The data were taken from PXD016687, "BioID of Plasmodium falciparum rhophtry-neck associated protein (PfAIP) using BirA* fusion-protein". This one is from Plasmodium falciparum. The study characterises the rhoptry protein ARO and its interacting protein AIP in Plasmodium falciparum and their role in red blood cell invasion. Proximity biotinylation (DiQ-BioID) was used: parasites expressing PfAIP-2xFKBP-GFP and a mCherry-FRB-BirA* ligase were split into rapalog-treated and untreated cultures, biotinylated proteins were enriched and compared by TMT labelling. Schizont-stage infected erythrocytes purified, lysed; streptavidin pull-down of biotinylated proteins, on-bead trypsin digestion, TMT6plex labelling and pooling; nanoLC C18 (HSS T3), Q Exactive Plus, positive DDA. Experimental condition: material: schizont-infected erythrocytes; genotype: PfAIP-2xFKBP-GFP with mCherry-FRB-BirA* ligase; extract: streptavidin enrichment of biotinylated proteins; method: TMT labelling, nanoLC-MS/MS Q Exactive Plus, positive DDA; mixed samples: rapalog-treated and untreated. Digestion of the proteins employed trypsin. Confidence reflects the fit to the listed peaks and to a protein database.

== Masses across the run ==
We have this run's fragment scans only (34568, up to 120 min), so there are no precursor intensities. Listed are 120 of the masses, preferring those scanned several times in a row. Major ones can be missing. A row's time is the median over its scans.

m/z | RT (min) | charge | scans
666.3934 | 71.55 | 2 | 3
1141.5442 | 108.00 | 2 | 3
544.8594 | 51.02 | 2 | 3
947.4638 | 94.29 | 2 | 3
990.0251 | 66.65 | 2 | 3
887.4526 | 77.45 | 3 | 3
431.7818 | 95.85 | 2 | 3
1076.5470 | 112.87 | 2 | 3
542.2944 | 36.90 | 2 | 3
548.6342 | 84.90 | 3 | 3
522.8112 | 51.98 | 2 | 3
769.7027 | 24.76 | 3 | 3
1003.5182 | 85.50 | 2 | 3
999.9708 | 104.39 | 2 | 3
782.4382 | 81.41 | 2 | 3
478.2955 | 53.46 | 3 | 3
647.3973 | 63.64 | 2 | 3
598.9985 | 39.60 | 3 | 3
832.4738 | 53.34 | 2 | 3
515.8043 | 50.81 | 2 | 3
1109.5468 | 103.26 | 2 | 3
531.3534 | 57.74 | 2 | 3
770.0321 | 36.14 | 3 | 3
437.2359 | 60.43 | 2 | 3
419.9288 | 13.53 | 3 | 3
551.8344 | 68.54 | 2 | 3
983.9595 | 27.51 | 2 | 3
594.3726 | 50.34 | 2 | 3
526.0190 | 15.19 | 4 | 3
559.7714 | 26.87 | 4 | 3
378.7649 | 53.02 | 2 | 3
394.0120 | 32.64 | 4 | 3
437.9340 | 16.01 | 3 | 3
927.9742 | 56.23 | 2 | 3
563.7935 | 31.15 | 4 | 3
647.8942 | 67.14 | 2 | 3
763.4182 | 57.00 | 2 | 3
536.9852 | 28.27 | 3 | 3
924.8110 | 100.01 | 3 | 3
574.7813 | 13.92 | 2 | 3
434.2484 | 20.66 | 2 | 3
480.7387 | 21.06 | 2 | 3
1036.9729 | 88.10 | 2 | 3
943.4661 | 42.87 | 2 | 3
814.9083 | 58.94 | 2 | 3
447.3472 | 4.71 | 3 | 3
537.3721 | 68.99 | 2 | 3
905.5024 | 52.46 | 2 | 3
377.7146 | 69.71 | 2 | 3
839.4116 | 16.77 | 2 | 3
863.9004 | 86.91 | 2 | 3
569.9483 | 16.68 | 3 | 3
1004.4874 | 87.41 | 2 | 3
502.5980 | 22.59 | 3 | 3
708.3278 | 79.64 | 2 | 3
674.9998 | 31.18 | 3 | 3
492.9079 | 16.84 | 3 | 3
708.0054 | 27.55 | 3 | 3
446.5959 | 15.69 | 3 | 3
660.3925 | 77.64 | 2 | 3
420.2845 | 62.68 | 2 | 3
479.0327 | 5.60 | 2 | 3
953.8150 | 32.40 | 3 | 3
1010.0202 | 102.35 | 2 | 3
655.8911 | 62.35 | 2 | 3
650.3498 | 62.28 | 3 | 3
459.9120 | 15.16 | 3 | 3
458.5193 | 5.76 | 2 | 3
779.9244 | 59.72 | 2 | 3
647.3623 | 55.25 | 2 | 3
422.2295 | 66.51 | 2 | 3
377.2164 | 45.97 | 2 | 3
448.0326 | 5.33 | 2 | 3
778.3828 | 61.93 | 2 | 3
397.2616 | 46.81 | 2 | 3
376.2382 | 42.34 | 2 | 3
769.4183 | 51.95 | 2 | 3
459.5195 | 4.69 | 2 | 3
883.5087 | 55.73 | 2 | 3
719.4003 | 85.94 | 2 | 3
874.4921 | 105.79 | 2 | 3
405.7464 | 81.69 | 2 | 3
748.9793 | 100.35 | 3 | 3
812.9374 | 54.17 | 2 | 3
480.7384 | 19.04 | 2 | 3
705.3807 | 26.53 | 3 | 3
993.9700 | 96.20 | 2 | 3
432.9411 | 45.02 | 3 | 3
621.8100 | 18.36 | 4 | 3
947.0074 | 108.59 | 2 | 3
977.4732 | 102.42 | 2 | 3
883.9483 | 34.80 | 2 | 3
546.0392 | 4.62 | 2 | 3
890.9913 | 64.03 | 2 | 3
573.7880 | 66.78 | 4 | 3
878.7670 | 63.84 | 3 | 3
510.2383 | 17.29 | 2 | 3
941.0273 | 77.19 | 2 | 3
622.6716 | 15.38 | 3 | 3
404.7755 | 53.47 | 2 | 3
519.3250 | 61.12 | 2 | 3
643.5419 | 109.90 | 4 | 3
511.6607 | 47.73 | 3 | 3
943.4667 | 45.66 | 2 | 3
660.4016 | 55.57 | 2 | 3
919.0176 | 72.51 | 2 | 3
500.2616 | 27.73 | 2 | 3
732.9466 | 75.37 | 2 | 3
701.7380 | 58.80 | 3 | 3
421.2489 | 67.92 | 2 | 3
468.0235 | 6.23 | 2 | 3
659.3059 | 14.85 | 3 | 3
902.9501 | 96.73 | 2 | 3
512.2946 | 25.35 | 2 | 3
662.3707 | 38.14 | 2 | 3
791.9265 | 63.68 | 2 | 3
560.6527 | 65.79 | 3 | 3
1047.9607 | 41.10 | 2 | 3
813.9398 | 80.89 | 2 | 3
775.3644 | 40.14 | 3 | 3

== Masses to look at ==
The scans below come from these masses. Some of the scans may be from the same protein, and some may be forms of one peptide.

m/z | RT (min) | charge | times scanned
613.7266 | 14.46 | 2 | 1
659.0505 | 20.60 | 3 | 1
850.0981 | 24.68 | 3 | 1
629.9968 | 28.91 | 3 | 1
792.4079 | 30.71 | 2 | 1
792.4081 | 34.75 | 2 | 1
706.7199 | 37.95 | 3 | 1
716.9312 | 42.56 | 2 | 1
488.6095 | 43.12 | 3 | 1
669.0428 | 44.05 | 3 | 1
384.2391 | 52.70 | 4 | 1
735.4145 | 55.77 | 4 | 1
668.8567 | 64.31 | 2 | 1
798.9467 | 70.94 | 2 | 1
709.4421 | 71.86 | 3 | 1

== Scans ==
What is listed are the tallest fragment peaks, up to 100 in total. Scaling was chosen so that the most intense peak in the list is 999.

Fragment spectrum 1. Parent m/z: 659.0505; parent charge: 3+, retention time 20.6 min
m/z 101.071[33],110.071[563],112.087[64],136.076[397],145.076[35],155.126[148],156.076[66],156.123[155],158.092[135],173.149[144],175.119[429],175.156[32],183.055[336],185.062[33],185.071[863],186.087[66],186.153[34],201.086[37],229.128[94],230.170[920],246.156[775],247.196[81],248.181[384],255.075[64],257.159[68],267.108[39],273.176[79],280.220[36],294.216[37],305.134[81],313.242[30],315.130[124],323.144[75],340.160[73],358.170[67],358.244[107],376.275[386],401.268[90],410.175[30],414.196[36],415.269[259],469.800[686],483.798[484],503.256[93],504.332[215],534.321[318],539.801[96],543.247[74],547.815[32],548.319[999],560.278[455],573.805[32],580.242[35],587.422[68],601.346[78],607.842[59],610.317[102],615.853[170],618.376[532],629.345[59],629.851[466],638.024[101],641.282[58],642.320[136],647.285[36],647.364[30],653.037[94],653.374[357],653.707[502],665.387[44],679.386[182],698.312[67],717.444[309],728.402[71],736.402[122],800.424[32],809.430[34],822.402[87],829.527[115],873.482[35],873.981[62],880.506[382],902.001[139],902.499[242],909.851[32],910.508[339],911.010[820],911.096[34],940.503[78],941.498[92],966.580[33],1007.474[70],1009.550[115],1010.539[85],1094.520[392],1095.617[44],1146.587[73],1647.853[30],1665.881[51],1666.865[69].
Leading candidate: [TMT6plex]-K[TMT6plex]QNHEYVNQK[TMT6plex], secure
From: Uncharacterized protein (PF3D7_1014900, Q8IJP6)
Ions assigned:
101.071 → imm(Q)
110.071 → imm(H)
136.076 → imm(Y)
230.170 → cleaved tag
294.216 → b1 2+
358.244 → b2 2+
376.275 → y1
415.269 → b3 2+
483.798 → b4 2+
504.332 → y2
539.801 → b5-NH3 2+
548.319 → b5 2+
573.805 → y7 2+
587.422 → b1
601.346 → y3-NH3
618.376 → y3
629.851 → b6 2+
653.037 → precursor-H2O 3+
653.374 → precursor-NH3 3+
653.707 → precursor-NH3 3+ M+1
679.386 → b7 2+
717.444 → y4
736.402 → b8 2+
800.424 → b9 2+
829.527 → b3
880.506 → y5
966.580 → b4
1009.550 → y6
1095.617 → b5

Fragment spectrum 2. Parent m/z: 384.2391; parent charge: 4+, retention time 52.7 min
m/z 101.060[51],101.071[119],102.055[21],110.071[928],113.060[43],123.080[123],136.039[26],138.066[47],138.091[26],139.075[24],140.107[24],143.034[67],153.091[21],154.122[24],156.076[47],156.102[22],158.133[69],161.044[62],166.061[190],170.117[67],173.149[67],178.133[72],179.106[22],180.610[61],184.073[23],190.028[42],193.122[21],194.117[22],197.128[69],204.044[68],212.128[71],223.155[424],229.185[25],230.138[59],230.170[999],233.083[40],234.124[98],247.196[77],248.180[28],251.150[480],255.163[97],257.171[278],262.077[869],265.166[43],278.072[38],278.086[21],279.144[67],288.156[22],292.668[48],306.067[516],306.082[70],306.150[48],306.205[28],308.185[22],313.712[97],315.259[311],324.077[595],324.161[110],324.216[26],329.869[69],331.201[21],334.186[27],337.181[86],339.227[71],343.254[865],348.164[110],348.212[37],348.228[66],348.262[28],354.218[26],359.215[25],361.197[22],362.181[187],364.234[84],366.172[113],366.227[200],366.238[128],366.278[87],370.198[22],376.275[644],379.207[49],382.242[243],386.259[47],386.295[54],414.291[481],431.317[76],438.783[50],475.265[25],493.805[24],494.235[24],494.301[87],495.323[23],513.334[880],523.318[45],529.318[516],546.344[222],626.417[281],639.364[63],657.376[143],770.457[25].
Leading candidate: [TMT6plex]-IADQIHIHK[TMT6plex] at M+1, secure
From: Uncharacterized protein (PF3D7_1014900, Q8IJP6)
Ions assigned:
101.071 → imm(Q)
110.071 → imm(H)
223.155 → internal IH-CO
230.170 → cleaved tag
251.150 → internal IH
255.163 → y4 3+
257.171 → y2 2+
313.712 → y3 2+
315.259 → a1
343.254 → b1
364.234 → internal IHI
376.275 → y1
379.207 → internal QIH
382.242 → y4 2+
386.295 → a2
414.291 → b2
438.783 → y5 2+
494.235 → internal DQIH
494.301 → y6-NH3 2+
495.323 → y2-H2O
513.334 → y2
529.318 → b3
626.417 → y3
639.364 → b4-H2O
657.376 → b4
770.457 → b5

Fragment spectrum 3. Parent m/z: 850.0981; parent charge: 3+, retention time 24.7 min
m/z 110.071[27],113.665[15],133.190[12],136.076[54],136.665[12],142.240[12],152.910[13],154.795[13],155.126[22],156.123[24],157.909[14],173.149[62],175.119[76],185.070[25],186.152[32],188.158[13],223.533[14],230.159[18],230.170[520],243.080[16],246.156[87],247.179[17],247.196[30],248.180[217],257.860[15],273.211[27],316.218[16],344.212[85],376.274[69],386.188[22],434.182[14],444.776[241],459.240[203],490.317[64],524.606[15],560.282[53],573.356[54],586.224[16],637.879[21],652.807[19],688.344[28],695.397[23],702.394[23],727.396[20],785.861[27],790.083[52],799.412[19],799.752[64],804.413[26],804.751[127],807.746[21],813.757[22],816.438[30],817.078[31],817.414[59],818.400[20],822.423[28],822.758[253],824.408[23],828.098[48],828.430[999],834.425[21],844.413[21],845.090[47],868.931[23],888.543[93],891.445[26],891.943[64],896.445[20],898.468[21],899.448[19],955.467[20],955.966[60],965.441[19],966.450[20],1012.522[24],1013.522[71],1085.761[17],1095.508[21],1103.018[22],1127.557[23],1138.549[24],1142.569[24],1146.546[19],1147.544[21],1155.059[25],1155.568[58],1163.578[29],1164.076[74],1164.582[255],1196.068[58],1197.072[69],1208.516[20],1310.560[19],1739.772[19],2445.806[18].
Leading candidate: [TMT6plex]-NDTQYNEN[Deamidated]TK[TMT6plex]NEM[Oxidation]NK[TMT6plex] at M+1, uncertain / [TMT6plex]-NDTQYN[Deamidated]ENTK[TMT6plex]NEM[Oxidation]NK[TMT6plex] at M+1, outside chance / [TMT6plex]-NDTQYNENTK[TMT6plex]NEM[Oxidation]NK[TMT6plex] at M+2, outside chance / [TMT6plex]-NDTQYNENTK[TMT6plex]N[Deamidated]EM[Oxidation]NK[TMT6plex] at M+1, outside chance
Either deamidation, or the instrument picked a heavier isotope.
From: Uncharacterized protein (PF3D7_1014900, Q8IJP6)
Ions assigned for the first candidate:
136.076 → imm(Y)
230.170 → cleaved tag
316.218 → a1
344.212 → b1
376.274 → y1
459.240 → b2
490.317 → y2
560.282 → b3
573.356 → y3-CH4SO
688.344 → b4
702.394 → y4-CH4SO
727.396 → y8 2+
816.438 → y5-CH4SO
834.425 → b10 2+
891.445 → b11 2+
891.943 → b11 2+ M+1
955.966 → b12 2+
965.441 → b6
966.450 → b6 M+1
1310.560 → b9

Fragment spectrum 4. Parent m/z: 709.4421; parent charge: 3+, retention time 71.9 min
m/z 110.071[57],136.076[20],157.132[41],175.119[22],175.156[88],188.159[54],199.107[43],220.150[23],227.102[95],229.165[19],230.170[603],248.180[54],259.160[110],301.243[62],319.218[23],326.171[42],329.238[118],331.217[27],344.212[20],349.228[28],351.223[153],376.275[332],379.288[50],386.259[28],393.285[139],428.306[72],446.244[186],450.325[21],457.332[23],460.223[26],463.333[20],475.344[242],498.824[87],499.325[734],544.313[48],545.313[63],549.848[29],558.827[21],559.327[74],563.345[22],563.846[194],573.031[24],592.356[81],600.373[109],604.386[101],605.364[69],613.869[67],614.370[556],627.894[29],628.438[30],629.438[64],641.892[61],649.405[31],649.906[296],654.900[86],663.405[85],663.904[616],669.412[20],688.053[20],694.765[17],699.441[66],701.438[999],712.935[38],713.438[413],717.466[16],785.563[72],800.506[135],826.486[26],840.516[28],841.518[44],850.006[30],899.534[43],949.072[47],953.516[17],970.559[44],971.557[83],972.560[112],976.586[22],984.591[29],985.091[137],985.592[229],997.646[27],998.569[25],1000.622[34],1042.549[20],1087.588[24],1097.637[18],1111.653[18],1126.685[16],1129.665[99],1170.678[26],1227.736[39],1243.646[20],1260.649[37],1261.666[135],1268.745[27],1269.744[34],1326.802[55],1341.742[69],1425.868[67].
Leading candidate: [TMT6plex]-VVK[TMT6plex]PDETVVPEVK[TMT6plex], secure
From: Nucleoplasmin-like domain-containing protein (PF3D7_0813300, C0H4U4)
Ions assigned:
199.107 → internal PE-CO
227.102 → internal PE
230.170 → cleaved tag
301.243 → a1
326.171 → internal VPE
329.238 → b1
351.223 → y4 2+
376.275 → y1
393.285 → b3 2+
428.306 → b2
457.332 → y2-H2O
475.344 → y2
499.325 → b5 2+
563.846 → b6 2+
604.386 → y3
605.364 → b7-H2O 2+
614.370 → b7 2+
654.900 → b8-H2O 2+
663.904 → b8 2+
669.412 → internal VK[TMT6plex]PD
701.438 → y4
713.438 → b9 2+
785.563 → b3
800.506 → y5
826.486 → b11 2+
850.006 → y11 2+
899.534 → y12 2+
997.646 → b5
1000.622 → y7
1111.653 → y8-H2O
1126.685 → b6
1129.665 → y8
1227.736 → b7
1326.802 → b8
1341.742 → y10
1425.868 → b9

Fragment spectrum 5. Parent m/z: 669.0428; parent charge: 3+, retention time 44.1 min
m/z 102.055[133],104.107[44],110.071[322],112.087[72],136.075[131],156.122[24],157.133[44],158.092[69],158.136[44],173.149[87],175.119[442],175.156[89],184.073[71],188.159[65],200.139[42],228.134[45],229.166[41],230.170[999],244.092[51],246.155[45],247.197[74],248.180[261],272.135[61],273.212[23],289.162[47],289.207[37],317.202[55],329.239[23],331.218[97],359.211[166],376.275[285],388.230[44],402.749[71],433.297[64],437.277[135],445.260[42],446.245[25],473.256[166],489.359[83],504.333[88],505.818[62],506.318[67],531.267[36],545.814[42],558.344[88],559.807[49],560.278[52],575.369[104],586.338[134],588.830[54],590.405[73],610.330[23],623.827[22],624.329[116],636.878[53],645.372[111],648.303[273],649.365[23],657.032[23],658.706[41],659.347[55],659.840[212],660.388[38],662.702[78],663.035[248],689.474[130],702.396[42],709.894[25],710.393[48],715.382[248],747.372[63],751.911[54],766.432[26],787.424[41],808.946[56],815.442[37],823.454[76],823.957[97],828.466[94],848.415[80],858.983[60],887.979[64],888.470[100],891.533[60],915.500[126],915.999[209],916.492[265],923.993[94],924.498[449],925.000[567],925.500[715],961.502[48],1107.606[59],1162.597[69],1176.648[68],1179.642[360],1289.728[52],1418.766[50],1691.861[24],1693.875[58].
Leading candidate: [TMT6plex]-ENIELSSEQK[TMT6plex]VNR at M+1, secure
From: Uncharacterized protein (PF3D7_1014900, Q8IJP6)
Ions assigned:
102.055 → imm(E)
112.087 → imm(R-NH3)
158.092 → y1-NH3
175.119 → y1
230.170 → cleaved tag
272.135 → y2-NH3
289.162 → y2
331.218 → a1
359.211 → b1
388.230 → y3
437.277 → y5 2+
445.260 → a2
473.256 → b2
558.344 → a3
586.338 → b3
588.830 → y8 2+
645.372 → y9 2+
662.702 → precursor-H2O 3+
663.035 → precursor-NH3 3+
702.396 → internal SEQK[TMT6plex]
709.894 → y10 2+
710.393 → y10 2+ M+1
715.382 → b4
766.432 → y11 2+
808.946 → b10 2+
823.454 → y12 2+
823.957 → y12 2+ M+1
828.466 → b5
915.500 → b6
1176.648 → y8
1289.728 → y9
1418.766 → y10

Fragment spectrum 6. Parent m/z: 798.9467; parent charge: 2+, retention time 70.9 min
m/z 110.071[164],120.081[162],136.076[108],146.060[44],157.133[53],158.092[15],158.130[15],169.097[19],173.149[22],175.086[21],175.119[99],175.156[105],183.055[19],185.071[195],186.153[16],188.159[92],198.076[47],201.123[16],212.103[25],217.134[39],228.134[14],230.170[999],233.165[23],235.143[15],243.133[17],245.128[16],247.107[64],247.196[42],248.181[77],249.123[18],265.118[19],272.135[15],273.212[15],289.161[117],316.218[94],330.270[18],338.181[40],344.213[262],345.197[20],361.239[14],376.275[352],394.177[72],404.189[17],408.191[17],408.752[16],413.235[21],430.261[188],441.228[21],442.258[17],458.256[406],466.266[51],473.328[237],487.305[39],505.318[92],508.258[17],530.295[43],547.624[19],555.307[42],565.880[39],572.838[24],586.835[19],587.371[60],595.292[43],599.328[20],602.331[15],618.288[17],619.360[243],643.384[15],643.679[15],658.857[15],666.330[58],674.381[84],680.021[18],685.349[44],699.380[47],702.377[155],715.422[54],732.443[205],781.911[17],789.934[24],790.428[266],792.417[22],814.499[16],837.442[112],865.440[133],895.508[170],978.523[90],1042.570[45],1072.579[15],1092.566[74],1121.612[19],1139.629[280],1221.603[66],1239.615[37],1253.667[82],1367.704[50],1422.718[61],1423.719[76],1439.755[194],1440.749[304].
Leading candidate: [TMT6plex]-NNPFYLNEK[TMT6plex], secure
From: Uncharacterized protein (PF3D7_1366300, A0A5K1K933)
Ions assigned:
120.081 → imm(F)
136.076 → imm(Y)
212.103 → internal NP
217.134 → internal PF-CO
228.134 → internal LN
230.170 → cleaved tag
245.128 → internal PF
316.218 → a1
344.213 → b1
376.275 → y1
408.191 → internal PFY
430.261 → a2
441.228 → b2-NH3
458.256 → b2
487.305 → y2-H2O
505.318 → y2
555.307 → b3
602.331 → y3-NH3
619.360 → y3
674.381 → a4
685.349 → b4-NH3
702.377 → b4
715.422 → y4-NH3
732.443 → y4
789.934 → precursor-H2O 2+
790.428 → precursor-NH3 2+
837.442 → a5
865.440 → b5
895.508 → y5
978.523 → b6
1042.570 → y6
1092.566 → b7
1121.612 → y7-H2O
1139.629 → y7
1221.603 → b8
1253.667 → y8

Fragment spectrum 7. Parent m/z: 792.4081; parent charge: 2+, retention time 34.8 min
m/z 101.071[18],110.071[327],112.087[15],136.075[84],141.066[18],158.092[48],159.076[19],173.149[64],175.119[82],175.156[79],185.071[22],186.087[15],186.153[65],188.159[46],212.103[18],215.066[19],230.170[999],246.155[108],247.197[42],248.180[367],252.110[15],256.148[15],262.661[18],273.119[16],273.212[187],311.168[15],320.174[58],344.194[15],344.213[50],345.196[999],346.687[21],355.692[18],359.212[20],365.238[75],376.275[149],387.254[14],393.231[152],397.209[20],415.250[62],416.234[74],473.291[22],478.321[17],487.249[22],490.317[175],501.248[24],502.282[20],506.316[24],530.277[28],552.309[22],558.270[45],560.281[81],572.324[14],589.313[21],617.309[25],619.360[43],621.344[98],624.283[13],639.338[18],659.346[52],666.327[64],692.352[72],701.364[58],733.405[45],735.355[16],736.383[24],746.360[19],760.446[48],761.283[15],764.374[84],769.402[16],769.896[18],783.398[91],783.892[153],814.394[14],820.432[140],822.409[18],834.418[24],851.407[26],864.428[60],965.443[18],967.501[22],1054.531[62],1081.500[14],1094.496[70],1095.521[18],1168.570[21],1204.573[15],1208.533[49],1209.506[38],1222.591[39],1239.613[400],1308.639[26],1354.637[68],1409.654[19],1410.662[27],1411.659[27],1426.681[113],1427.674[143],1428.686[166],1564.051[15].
Leading candidate: [TMT6plex]-N[Deamidated]ANSFSNENK[TMT6plex], secure
From: Uncharacterized protein (PF3D7_1014900, Q8IJP6)
Ions assigned:
230.170 → cleaved tag
273.119 → internal ANS
345.196 → b1
376.275 → y1
416.234 → b2
473.291 → y2-NH3
490.317 → y2
502.282 → a3
530.277 → b3
589.313 → a4
617.309 → b4
619.360 → y3
733.405 → y4
736.383 → a5
746.360 → b5-H2O
764.374 → b5
783.398 → precursor-H2O 2+
783.892 → precursor-NH3 2+
820.432 → y5
851.407 → b6
965.443 → b7
967.501 → y6
1054.531 → y7
1094.496 → b8
1168.570 → y8
1208.533 → b9
1222.591 → y9-NH3
1239.613 → y9

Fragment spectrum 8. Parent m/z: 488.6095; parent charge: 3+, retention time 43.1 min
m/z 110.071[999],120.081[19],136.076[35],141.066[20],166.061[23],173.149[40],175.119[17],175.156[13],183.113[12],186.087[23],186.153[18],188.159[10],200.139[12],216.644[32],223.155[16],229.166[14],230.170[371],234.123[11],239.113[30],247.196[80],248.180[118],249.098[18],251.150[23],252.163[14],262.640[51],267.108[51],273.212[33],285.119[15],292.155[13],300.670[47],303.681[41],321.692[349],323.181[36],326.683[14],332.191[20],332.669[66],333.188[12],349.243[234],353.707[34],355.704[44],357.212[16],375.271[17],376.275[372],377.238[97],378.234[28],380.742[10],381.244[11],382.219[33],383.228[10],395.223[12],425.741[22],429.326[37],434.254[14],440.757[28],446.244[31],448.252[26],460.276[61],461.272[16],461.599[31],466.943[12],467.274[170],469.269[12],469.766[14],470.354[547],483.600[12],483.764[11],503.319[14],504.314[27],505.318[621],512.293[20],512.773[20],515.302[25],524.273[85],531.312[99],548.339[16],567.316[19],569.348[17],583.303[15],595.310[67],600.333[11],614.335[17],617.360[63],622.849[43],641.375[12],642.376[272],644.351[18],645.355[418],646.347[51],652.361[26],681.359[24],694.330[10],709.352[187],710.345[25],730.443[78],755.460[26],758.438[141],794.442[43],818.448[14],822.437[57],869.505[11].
Leading candidate: [TMT6plex]-FM[Oxidation]ANIHEK[TMT6plex], secure
From: Uncharacterized protein (PF3D7_1014900, Q8IJP6)
Ions assigned:
110.071 → imm(H)
120.081 → imm(F)
186.087 → internal AN
223.155 → internal IH-CO
230.170 → cleaved tag
239.113 → internal HE-CO
249.098 → internal HE-H2O
251.150 → internal IH
267.108 → internal HE
321.692 → y3 2+
349.243 → a1
376.275 → y1
377.238 → b1
378.234 → y4 2+
460.276 → b2-CH4SO
467.274 → precursor-CH4SO 3+
505.318 → y2
524.273 → b2
531.312 → b3-CH4SO
567.316 → a3
595.310 → b3
642.376 → y3
645.355 → b4-CH4SO
681.359 → a4
709.352 → b4
755.460 → y4
758.438 → b5-CH4SO
794.442 → a5
822.437 → b5
869.505 → y5

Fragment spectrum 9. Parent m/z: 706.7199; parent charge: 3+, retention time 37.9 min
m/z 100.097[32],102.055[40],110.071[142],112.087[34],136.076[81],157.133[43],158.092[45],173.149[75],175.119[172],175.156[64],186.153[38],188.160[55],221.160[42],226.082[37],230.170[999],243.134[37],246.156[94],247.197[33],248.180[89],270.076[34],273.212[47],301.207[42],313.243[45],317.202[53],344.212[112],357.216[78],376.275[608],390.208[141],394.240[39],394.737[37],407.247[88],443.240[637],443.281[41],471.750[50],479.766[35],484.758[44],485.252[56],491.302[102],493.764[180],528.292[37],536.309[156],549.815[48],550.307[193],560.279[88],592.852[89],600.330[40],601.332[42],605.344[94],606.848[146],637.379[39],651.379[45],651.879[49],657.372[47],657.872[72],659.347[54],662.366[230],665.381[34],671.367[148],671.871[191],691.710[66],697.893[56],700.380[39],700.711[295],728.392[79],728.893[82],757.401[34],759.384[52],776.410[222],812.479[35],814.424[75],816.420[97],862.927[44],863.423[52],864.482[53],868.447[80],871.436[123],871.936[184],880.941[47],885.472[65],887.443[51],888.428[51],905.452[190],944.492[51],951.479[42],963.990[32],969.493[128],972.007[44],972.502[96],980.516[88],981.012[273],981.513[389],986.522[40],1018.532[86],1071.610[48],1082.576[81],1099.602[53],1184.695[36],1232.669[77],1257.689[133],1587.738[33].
Leading candidate: [TMT6plex]-NVNRGDTIIENGNDK[TMT6plex] at M+1, secure
From: Uncharacterized protein (PF3D7_1014900, Q8IJP6)
Ions assigned:
102.055 → imm(E)
112.087 → imm(R-NH3)
230.170 → cleaved tag
243.134 → internal IE
246.156 → y2 2+
344.212 → b1
357.216 → b4 2+
376.275 → y1
443.240 → b6 2+
443.281 → b2
484.758 → b7-H2O 2+
485.252 → b7-NH3 2+
491.302 → y2
493.764 → b7 2+
550.307 → b8 2+
605.344 → y3
606.848 → b9 2+
662.366 → y4
671.367 → b10 2+
671.871 → b10 2+ M+1
700.380 → precursor-H2O 3+
700.711 → precursor-NH3 3+
728.392 → b11 2+
728.893 → b11 2+ M+1
759.384 → y5-NH3
776.410 → y5
862.927 → b14-NH3 2+
863.423 → b14-NH3 2+ M+1
868.447 → b6-NH3
871.436 → b14 2+
871.936 → b14 2+ M+1
885.472 → b6
887.443 → y6-H2O
888.428 → y6-NH3
905.452 → y6
969.493 → b7-NH3
986.522 → b7
1018.532 → y7
1071.610 → a8
1082.576 → b8-NH3
1099.602 → b8
1232.669 → y9

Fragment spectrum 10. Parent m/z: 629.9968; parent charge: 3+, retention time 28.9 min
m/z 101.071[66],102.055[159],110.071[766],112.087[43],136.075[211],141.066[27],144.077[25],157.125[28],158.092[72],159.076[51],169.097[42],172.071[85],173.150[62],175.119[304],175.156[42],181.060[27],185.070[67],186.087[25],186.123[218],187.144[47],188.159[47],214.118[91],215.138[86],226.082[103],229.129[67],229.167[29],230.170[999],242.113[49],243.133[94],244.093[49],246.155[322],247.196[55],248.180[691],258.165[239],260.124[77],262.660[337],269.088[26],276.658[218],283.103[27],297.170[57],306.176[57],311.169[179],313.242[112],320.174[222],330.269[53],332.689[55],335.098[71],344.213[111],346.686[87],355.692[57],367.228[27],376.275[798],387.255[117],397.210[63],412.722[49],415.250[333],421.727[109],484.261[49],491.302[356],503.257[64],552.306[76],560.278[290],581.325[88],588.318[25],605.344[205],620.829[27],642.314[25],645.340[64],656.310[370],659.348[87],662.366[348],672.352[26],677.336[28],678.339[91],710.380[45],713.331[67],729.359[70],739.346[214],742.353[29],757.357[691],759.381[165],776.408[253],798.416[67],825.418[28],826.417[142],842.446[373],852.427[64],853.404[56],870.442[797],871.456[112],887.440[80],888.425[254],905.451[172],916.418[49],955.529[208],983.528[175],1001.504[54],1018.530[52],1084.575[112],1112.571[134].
Leading candidate: NVNRGDTIIENGNDK[TMT6plex], secure
From: Uncharacterized protein (PF3D7_1014900, Q8IJP6)
Ions assigned:
102.055 → imm(E)
112.087 → imm(R-NH3)
186.123 → a2
214.118 → b2
230.170 → cleaved tag
246.155 → y2 2+
376.275 → y1
484.261 → b4
491.302 → y2
588.318 → y3-NH3
605.344 → y3
642.314 → b12 2+
645.340 → y4-NH3
656.310 → b6
662.366 → y4
729.359 → a7
739.346 → b7-H2O
757.357 → b7
759.381 → y5-NH3
776.408 → y5
842.446 → a8
852.427 → b8-H2O
870.442 → b8
887.440 → y6-H2O
888.425 → y6-NH3
905.451 → y6
955.529 → a9
983.528 → b9
1001.504 → y7-NH3
1018.530 → y7
1084.575 → a10
1112.571 → b10

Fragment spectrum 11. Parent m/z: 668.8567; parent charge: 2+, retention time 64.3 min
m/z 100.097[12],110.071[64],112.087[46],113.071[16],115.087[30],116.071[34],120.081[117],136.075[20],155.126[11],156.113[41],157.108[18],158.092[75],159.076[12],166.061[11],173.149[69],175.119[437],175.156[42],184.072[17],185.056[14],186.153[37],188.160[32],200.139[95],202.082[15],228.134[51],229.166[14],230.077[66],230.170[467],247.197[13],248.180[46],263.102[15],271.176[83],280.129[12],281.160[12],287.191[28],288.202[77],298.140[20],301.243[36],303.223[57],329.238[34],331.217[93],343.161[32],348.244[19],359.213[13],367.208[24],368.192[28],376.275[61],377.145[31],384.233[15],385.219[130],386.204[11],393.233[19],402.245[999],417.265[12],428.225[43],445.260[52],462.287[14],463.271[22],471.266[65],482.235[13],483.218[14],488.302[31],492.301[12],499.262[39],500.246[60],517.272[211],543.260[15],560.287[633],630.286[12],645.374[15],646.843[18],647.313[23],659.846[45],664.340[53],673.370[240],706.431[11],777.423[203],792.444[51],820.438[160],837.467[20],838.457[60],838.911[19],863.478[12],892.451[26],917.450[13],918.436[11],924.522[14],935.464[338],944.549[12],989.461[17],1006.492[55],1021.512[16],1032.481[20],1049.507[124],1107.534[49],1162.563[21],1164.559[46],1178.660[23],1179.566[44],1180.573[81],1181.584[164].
Leading candidate: [TMT6plex]-TNDIFN[Deamidated]NIR, secure
From: Uncharacterized protein (PF3D7_1014900, Q8IJP6)
Ions assigned:
112.087 → imm(R-NH3)
120.081 → imm(F)
157.108 → y1-H2O
158.092 → y1-NH3
175.119 → y1
200.139 → internal NI-CO
202.082 → internal ND-CO
228.134 → internal NI
230.077 → internal ND
230.170 → cleaved tag
263.102 → internal FN[Deamidated]
271.176 → y2-NH3
288.202 → y2
303.223 → a1
331.217 → b1
343.161 → internal NDI
377.145 → internal FN[Deamidated]N
384.233 → y3-H2O
385.219 → y3-NH3
402.245 → y3
417.265 → a2
445.260 → b2
499.262 → y4-H2O
500.246 → y4-NH3
517.272 → y4
543.260 → b3-NH3
560.287 → b3
645.374 → a4
647.313 → y5-NH3
659.846 → precursor-H2O 2+
664.340 → y5
673.370 → b4
777.423 → y6
792.444 → a5
820.438 → b5
892.451 → y7
917.450 → b6-H2O
918.436 → b6-NH3
935.464 → b6
989.461 → y8-NH3
1006.492 → y8
1021.512 → a7
1032.481 → b7-NH3
1049.507 → b7

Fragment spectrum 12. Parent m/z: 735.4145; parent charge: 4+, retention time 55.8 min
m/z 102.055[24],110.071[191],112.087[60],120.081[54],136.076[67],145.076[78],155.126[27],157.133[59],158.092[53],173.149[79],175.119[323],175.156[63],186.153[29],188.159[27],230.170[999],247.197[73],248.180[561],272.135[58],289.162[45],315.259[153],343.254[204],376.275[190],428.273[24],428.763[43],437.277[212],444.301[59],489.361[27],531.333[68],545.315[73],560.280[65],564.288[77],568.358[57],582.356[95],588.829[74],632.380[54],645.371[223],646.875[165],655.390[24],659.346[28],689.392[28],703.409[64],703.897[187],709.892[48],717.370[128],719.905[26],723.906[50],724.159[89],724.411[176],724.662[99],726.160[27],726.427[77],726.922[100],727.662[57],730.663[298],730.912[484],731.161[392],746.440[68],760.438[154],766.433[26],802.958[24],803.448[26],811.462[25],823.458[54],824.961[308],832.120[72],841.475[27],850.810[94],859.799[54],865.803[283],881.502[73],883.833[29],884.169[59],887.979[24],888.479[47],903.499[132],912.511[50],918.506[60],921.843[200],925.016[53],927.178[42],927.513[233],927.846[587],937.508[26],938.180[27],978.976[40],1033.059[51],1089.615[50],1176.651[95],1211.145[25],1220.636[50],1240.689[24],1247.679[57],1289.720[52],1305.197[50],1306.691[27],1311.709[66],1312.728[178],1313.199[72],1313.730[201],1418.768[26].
Leading candidate: [TMT6plex]-ITSTSSK[TMT6plex]ENIELSSEQK[TMT6plex]VNR at M+1, secure
From: Uncharacterized protein (PF3D7_1014900, Q8IJP6)
Ions assigned:
102.055 → imm(E)
112.087 → imm(R-NH3)
158.092 → y1-NH3
175.119 → y1
230.170 → cleaved tag
272.135 → y2-NH3
289.162 → y2
315.259 → a1
343.254 → b1
428.763 → y5-NH3 2+
437.277 → y5 2+
444.301 → b2
531.333 → b3
545.315 → y7 2+
582.356 → b7 2+
588.829 → y8 2+
632.380 → b4
645.371 → y9 2+
646.875 → b8 2+
703.897 → b9 2+
709.892 → y10 2+
730.663 → precursor-H2O 4+
730.912 → precursor-NH3 4+
731.161 → precursor-NH3 4+ M+1
760.438 → b10 2+
766.433 → y11 2+
823.458 → y12 2+
824.961 → b11 2+
832.120 → y18 3+
850.810 → b17 3+
865.803 → y19 3+
881.502 → b12 2+
883.833 → b18 3+
884.169 → b18 3+ M+1
887.979 → y13 2+
888.479 → y13 2+ M+1
921.843 → b19 3+
925.016 → b13 2+
1033.059 → b15 2+
1089.615 → y7
1176.651 → y8
1247.679 → y18 2+
1418.768 → y10

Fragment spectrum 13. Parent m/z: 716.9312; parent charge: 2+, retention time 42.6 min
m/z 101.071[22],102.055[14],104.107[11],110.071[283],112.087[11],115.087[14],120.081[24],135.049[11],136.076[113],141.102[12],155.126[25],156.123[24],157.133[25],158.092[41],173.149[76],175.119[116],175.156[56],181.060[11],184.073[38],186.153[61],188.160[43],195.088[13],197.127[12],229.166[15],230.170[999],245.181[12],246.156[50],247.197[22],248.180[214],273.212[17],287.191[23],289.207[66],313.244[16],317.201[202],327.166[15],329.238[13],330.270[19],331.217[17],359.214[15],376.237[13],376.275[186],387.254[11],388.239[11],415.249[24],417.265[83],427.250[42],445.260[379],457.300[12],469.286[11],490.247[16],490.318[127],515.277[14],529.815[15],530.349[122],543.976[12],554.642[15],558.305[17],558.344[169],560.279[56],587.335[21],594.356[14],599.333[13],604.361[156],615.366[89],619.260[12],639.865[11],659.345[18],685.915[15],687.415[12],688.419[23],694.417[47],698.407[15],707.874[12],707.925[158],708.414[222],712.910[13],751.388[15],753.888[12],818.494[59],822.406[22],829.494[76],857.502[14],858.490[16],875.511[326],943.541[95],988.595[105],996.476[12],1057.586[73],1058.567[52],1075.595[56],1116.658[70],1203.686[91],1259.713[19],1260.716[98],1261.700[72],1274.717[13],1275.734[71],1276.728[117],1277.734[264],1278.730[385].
Leading candidate: [TMT6plex]-SQIGTLNNK[TMT6plex], secure
From: Uncharacterized protein (PF3D7_1014900, Q8IJP6)
Ions assigned:
101.071 → imm(Q)
230.170 → cleaved tag
289.207 → a1
317.201 → b1
376.275 → y1
417.265 → a2
427.250 → b2-H2O
445.260 → b2
490.318 → y2
530.349 → a3
558.344 → b3
587.335 → y3-NH3
604.361 → y3
615.366 → b4
698.407 → b5-H2O
707.925 → precursor-H2O 2+
708.414 → precursor-NH3 2+
818.494 → y5
829.494 → b6
857.502 → y6-H2O
858.490 → y6-NH3
875.511 → y6
943.541 → b7
988.595 → y7
1057.586 → b8
1116.658 → y8

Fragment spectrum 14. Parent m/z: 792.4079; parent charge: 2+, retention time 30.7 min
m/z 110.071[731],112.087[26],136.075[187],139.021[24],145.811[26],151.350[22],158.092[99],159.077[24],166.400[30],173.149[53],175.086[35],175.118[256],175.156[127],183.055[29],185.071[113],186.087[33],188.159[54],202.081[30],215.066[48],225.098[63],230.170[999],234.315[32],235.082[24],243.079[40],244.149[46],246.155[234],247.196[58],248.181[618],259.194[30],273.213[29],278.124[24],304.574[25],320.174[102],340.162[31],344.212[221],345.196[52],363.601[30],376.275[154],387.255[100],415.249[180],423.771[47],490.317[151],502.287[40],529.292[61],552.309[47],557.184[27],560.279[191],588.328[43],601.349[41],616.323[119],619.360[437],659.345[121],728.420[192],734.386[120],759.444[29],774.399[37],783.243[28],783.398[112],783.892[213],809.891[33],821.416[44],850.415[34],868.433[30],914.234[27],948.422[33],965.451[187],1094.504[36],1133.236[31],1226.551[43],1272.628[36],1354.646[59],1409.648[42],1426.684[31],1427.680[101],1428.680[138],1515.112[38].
The same precursor as scan 7, but 4 min earlier. A modification may sit on another residue here, which would move the fragments between the two sites. Shared peaks include that scan's b7, y1, y2 and y3.
Leading candidate: [TMT6plex]-NANSFSN[Deamidated]ENK[TMT6plex], secure
From: Uncharacterized protein (PF3D7_1014900, Q8IJP6)
Ions assigned:
230.170 → cleaved tag
344.212 → b1
376.275 → y1
387.255 → a2
415.249 → b2
490.317 → y2
529.292 → b3
588.328 → a4
601.349 → y3-H2O
616.323 → b4
619.360 → y3
734.386 → y4
783.398 → precursor-H2O 2+
783.892 → precursor-NH3 2+
821.416 → y5
948.422 → b7-NH3
965.451 → b7

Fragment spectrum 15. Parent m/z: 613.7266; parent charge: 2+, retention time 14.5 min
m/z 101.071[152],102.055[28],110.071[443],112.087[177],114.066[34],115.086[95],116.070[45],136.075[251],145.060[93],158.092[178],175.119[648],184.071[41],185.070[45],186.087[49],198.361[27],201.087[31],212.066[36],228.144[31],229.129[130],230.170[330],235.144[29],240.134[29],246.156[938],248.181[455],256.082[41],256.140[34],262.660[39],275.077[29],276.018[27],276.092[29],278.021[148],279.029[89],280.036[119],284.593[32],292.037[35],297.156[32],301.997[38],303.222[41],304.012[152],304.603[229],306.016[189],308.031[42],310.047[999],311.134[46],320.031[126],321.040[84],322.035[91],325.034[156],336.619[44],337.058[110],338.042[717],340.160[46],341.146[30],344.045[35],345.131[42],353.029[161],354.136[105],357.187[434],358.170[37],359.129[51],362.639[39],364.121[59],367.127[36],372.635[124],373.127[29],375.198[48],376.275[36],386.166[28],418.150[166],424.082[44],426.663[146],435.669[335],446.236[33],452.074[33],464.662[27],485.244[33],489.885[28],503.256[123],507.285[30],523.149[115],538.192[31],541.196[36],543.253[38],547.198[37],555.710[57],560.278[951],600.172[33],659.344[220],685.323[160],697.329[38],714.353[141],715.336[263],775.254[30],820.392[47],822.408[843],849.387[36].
Leading candidate: no reliable match

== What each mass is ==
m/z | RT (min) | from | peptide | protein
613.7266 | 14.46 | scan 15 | no label | -
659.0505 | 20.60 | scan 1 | [TMT6plex]-K[TMT6plex]QNHEYVNQK[TMT6plex] | Uncharacterized protein (Q8IJP6)
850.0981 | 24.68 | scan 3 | [TMT6plex]-NDTQYNEN[Deamidated]TK[TMT6plex]NEM[Oxidation]NK[TMT6plex] at M+1 (uncertain) | Uncharacterized protein (Q8IJP6)
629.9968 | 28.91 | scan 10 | NVNRGDTIIENGNDK[TMT6plex] | Uncharacterized protein (Q8IJP6)
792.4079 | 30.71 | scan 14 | [TMT6plex]-NANSFSN[Deamidated]ENK[TMT6plex] | Uncharacterized protein (Q8IJP6)
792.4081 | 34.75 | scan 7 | [TMT6plex]-N[Deamidated]ANSFSNENK[TMT6plex] | Uncharacterized protein (Q8IJP6)
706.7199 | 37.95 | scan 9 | [TMT6plex]-NVNRGDTIIENGNDK[TMT6plex] at M+1 | Uncharacterized protein (Q8IJP6)
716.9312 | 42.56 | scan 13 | [TMT6plex]-SQIGTLNNK[TMT6plex] | Uncharacterized protein (Q8IJP6)
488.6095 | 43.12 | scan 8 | [TMT6plex]-FM[Oxidation]ANIHEK[TMT6plex] | Uncharacterized protein (Q8IJP6)
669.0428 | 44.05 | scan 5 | [TMT6plex]-ENIELSSEQK[TMT6plex]VNR at M+1 | Uncharacterized protein (Q8IJP6)
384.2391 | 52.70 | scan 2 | [TMT6plex]-IADQIHIHK[TMT6plex] at M+1 | Uncharacterized protein (Q8IJP6)
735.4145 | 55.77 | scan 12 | [TMT6plex]-ITSTSSK[TMT6plex]ENIELSSEQK[TMT6plex]VNR at M+1 | Uncharacterized protein (Q8IJP6)
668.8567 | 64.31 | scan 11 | [TMT6plex]-TNDIFN[Deamidated]NIR | Uncharacterized protein (Q8IJP6)
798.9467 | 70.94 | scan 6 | [TMT6plex]-NNPFYLNEK[TMT6plex] | Uncharacterized protein (A0A5K1K933)
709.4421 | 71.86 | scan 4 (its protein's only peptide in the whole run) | [TMT6plex]-VVK[TMT6plex]PDETVVPEVK[TMT6plex] | Nucleoplasmin-like domain-containing protein (C0H4U4) (rests on one peptide)

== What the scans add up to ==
- Scans 1, 2, 3, 5, 7, 8, 9, 10, 11, 12, 13 and 14: 10 peptides of Uncharacterized protein (PF3D7_1014900, Q8IJP6). These scans cover residues 1366-1374, 1426-1445, 1472-1486, 1601-1615, 1751-1768, 1833-1841, 1951-1959 and 2009-2018 of its 2279 residues.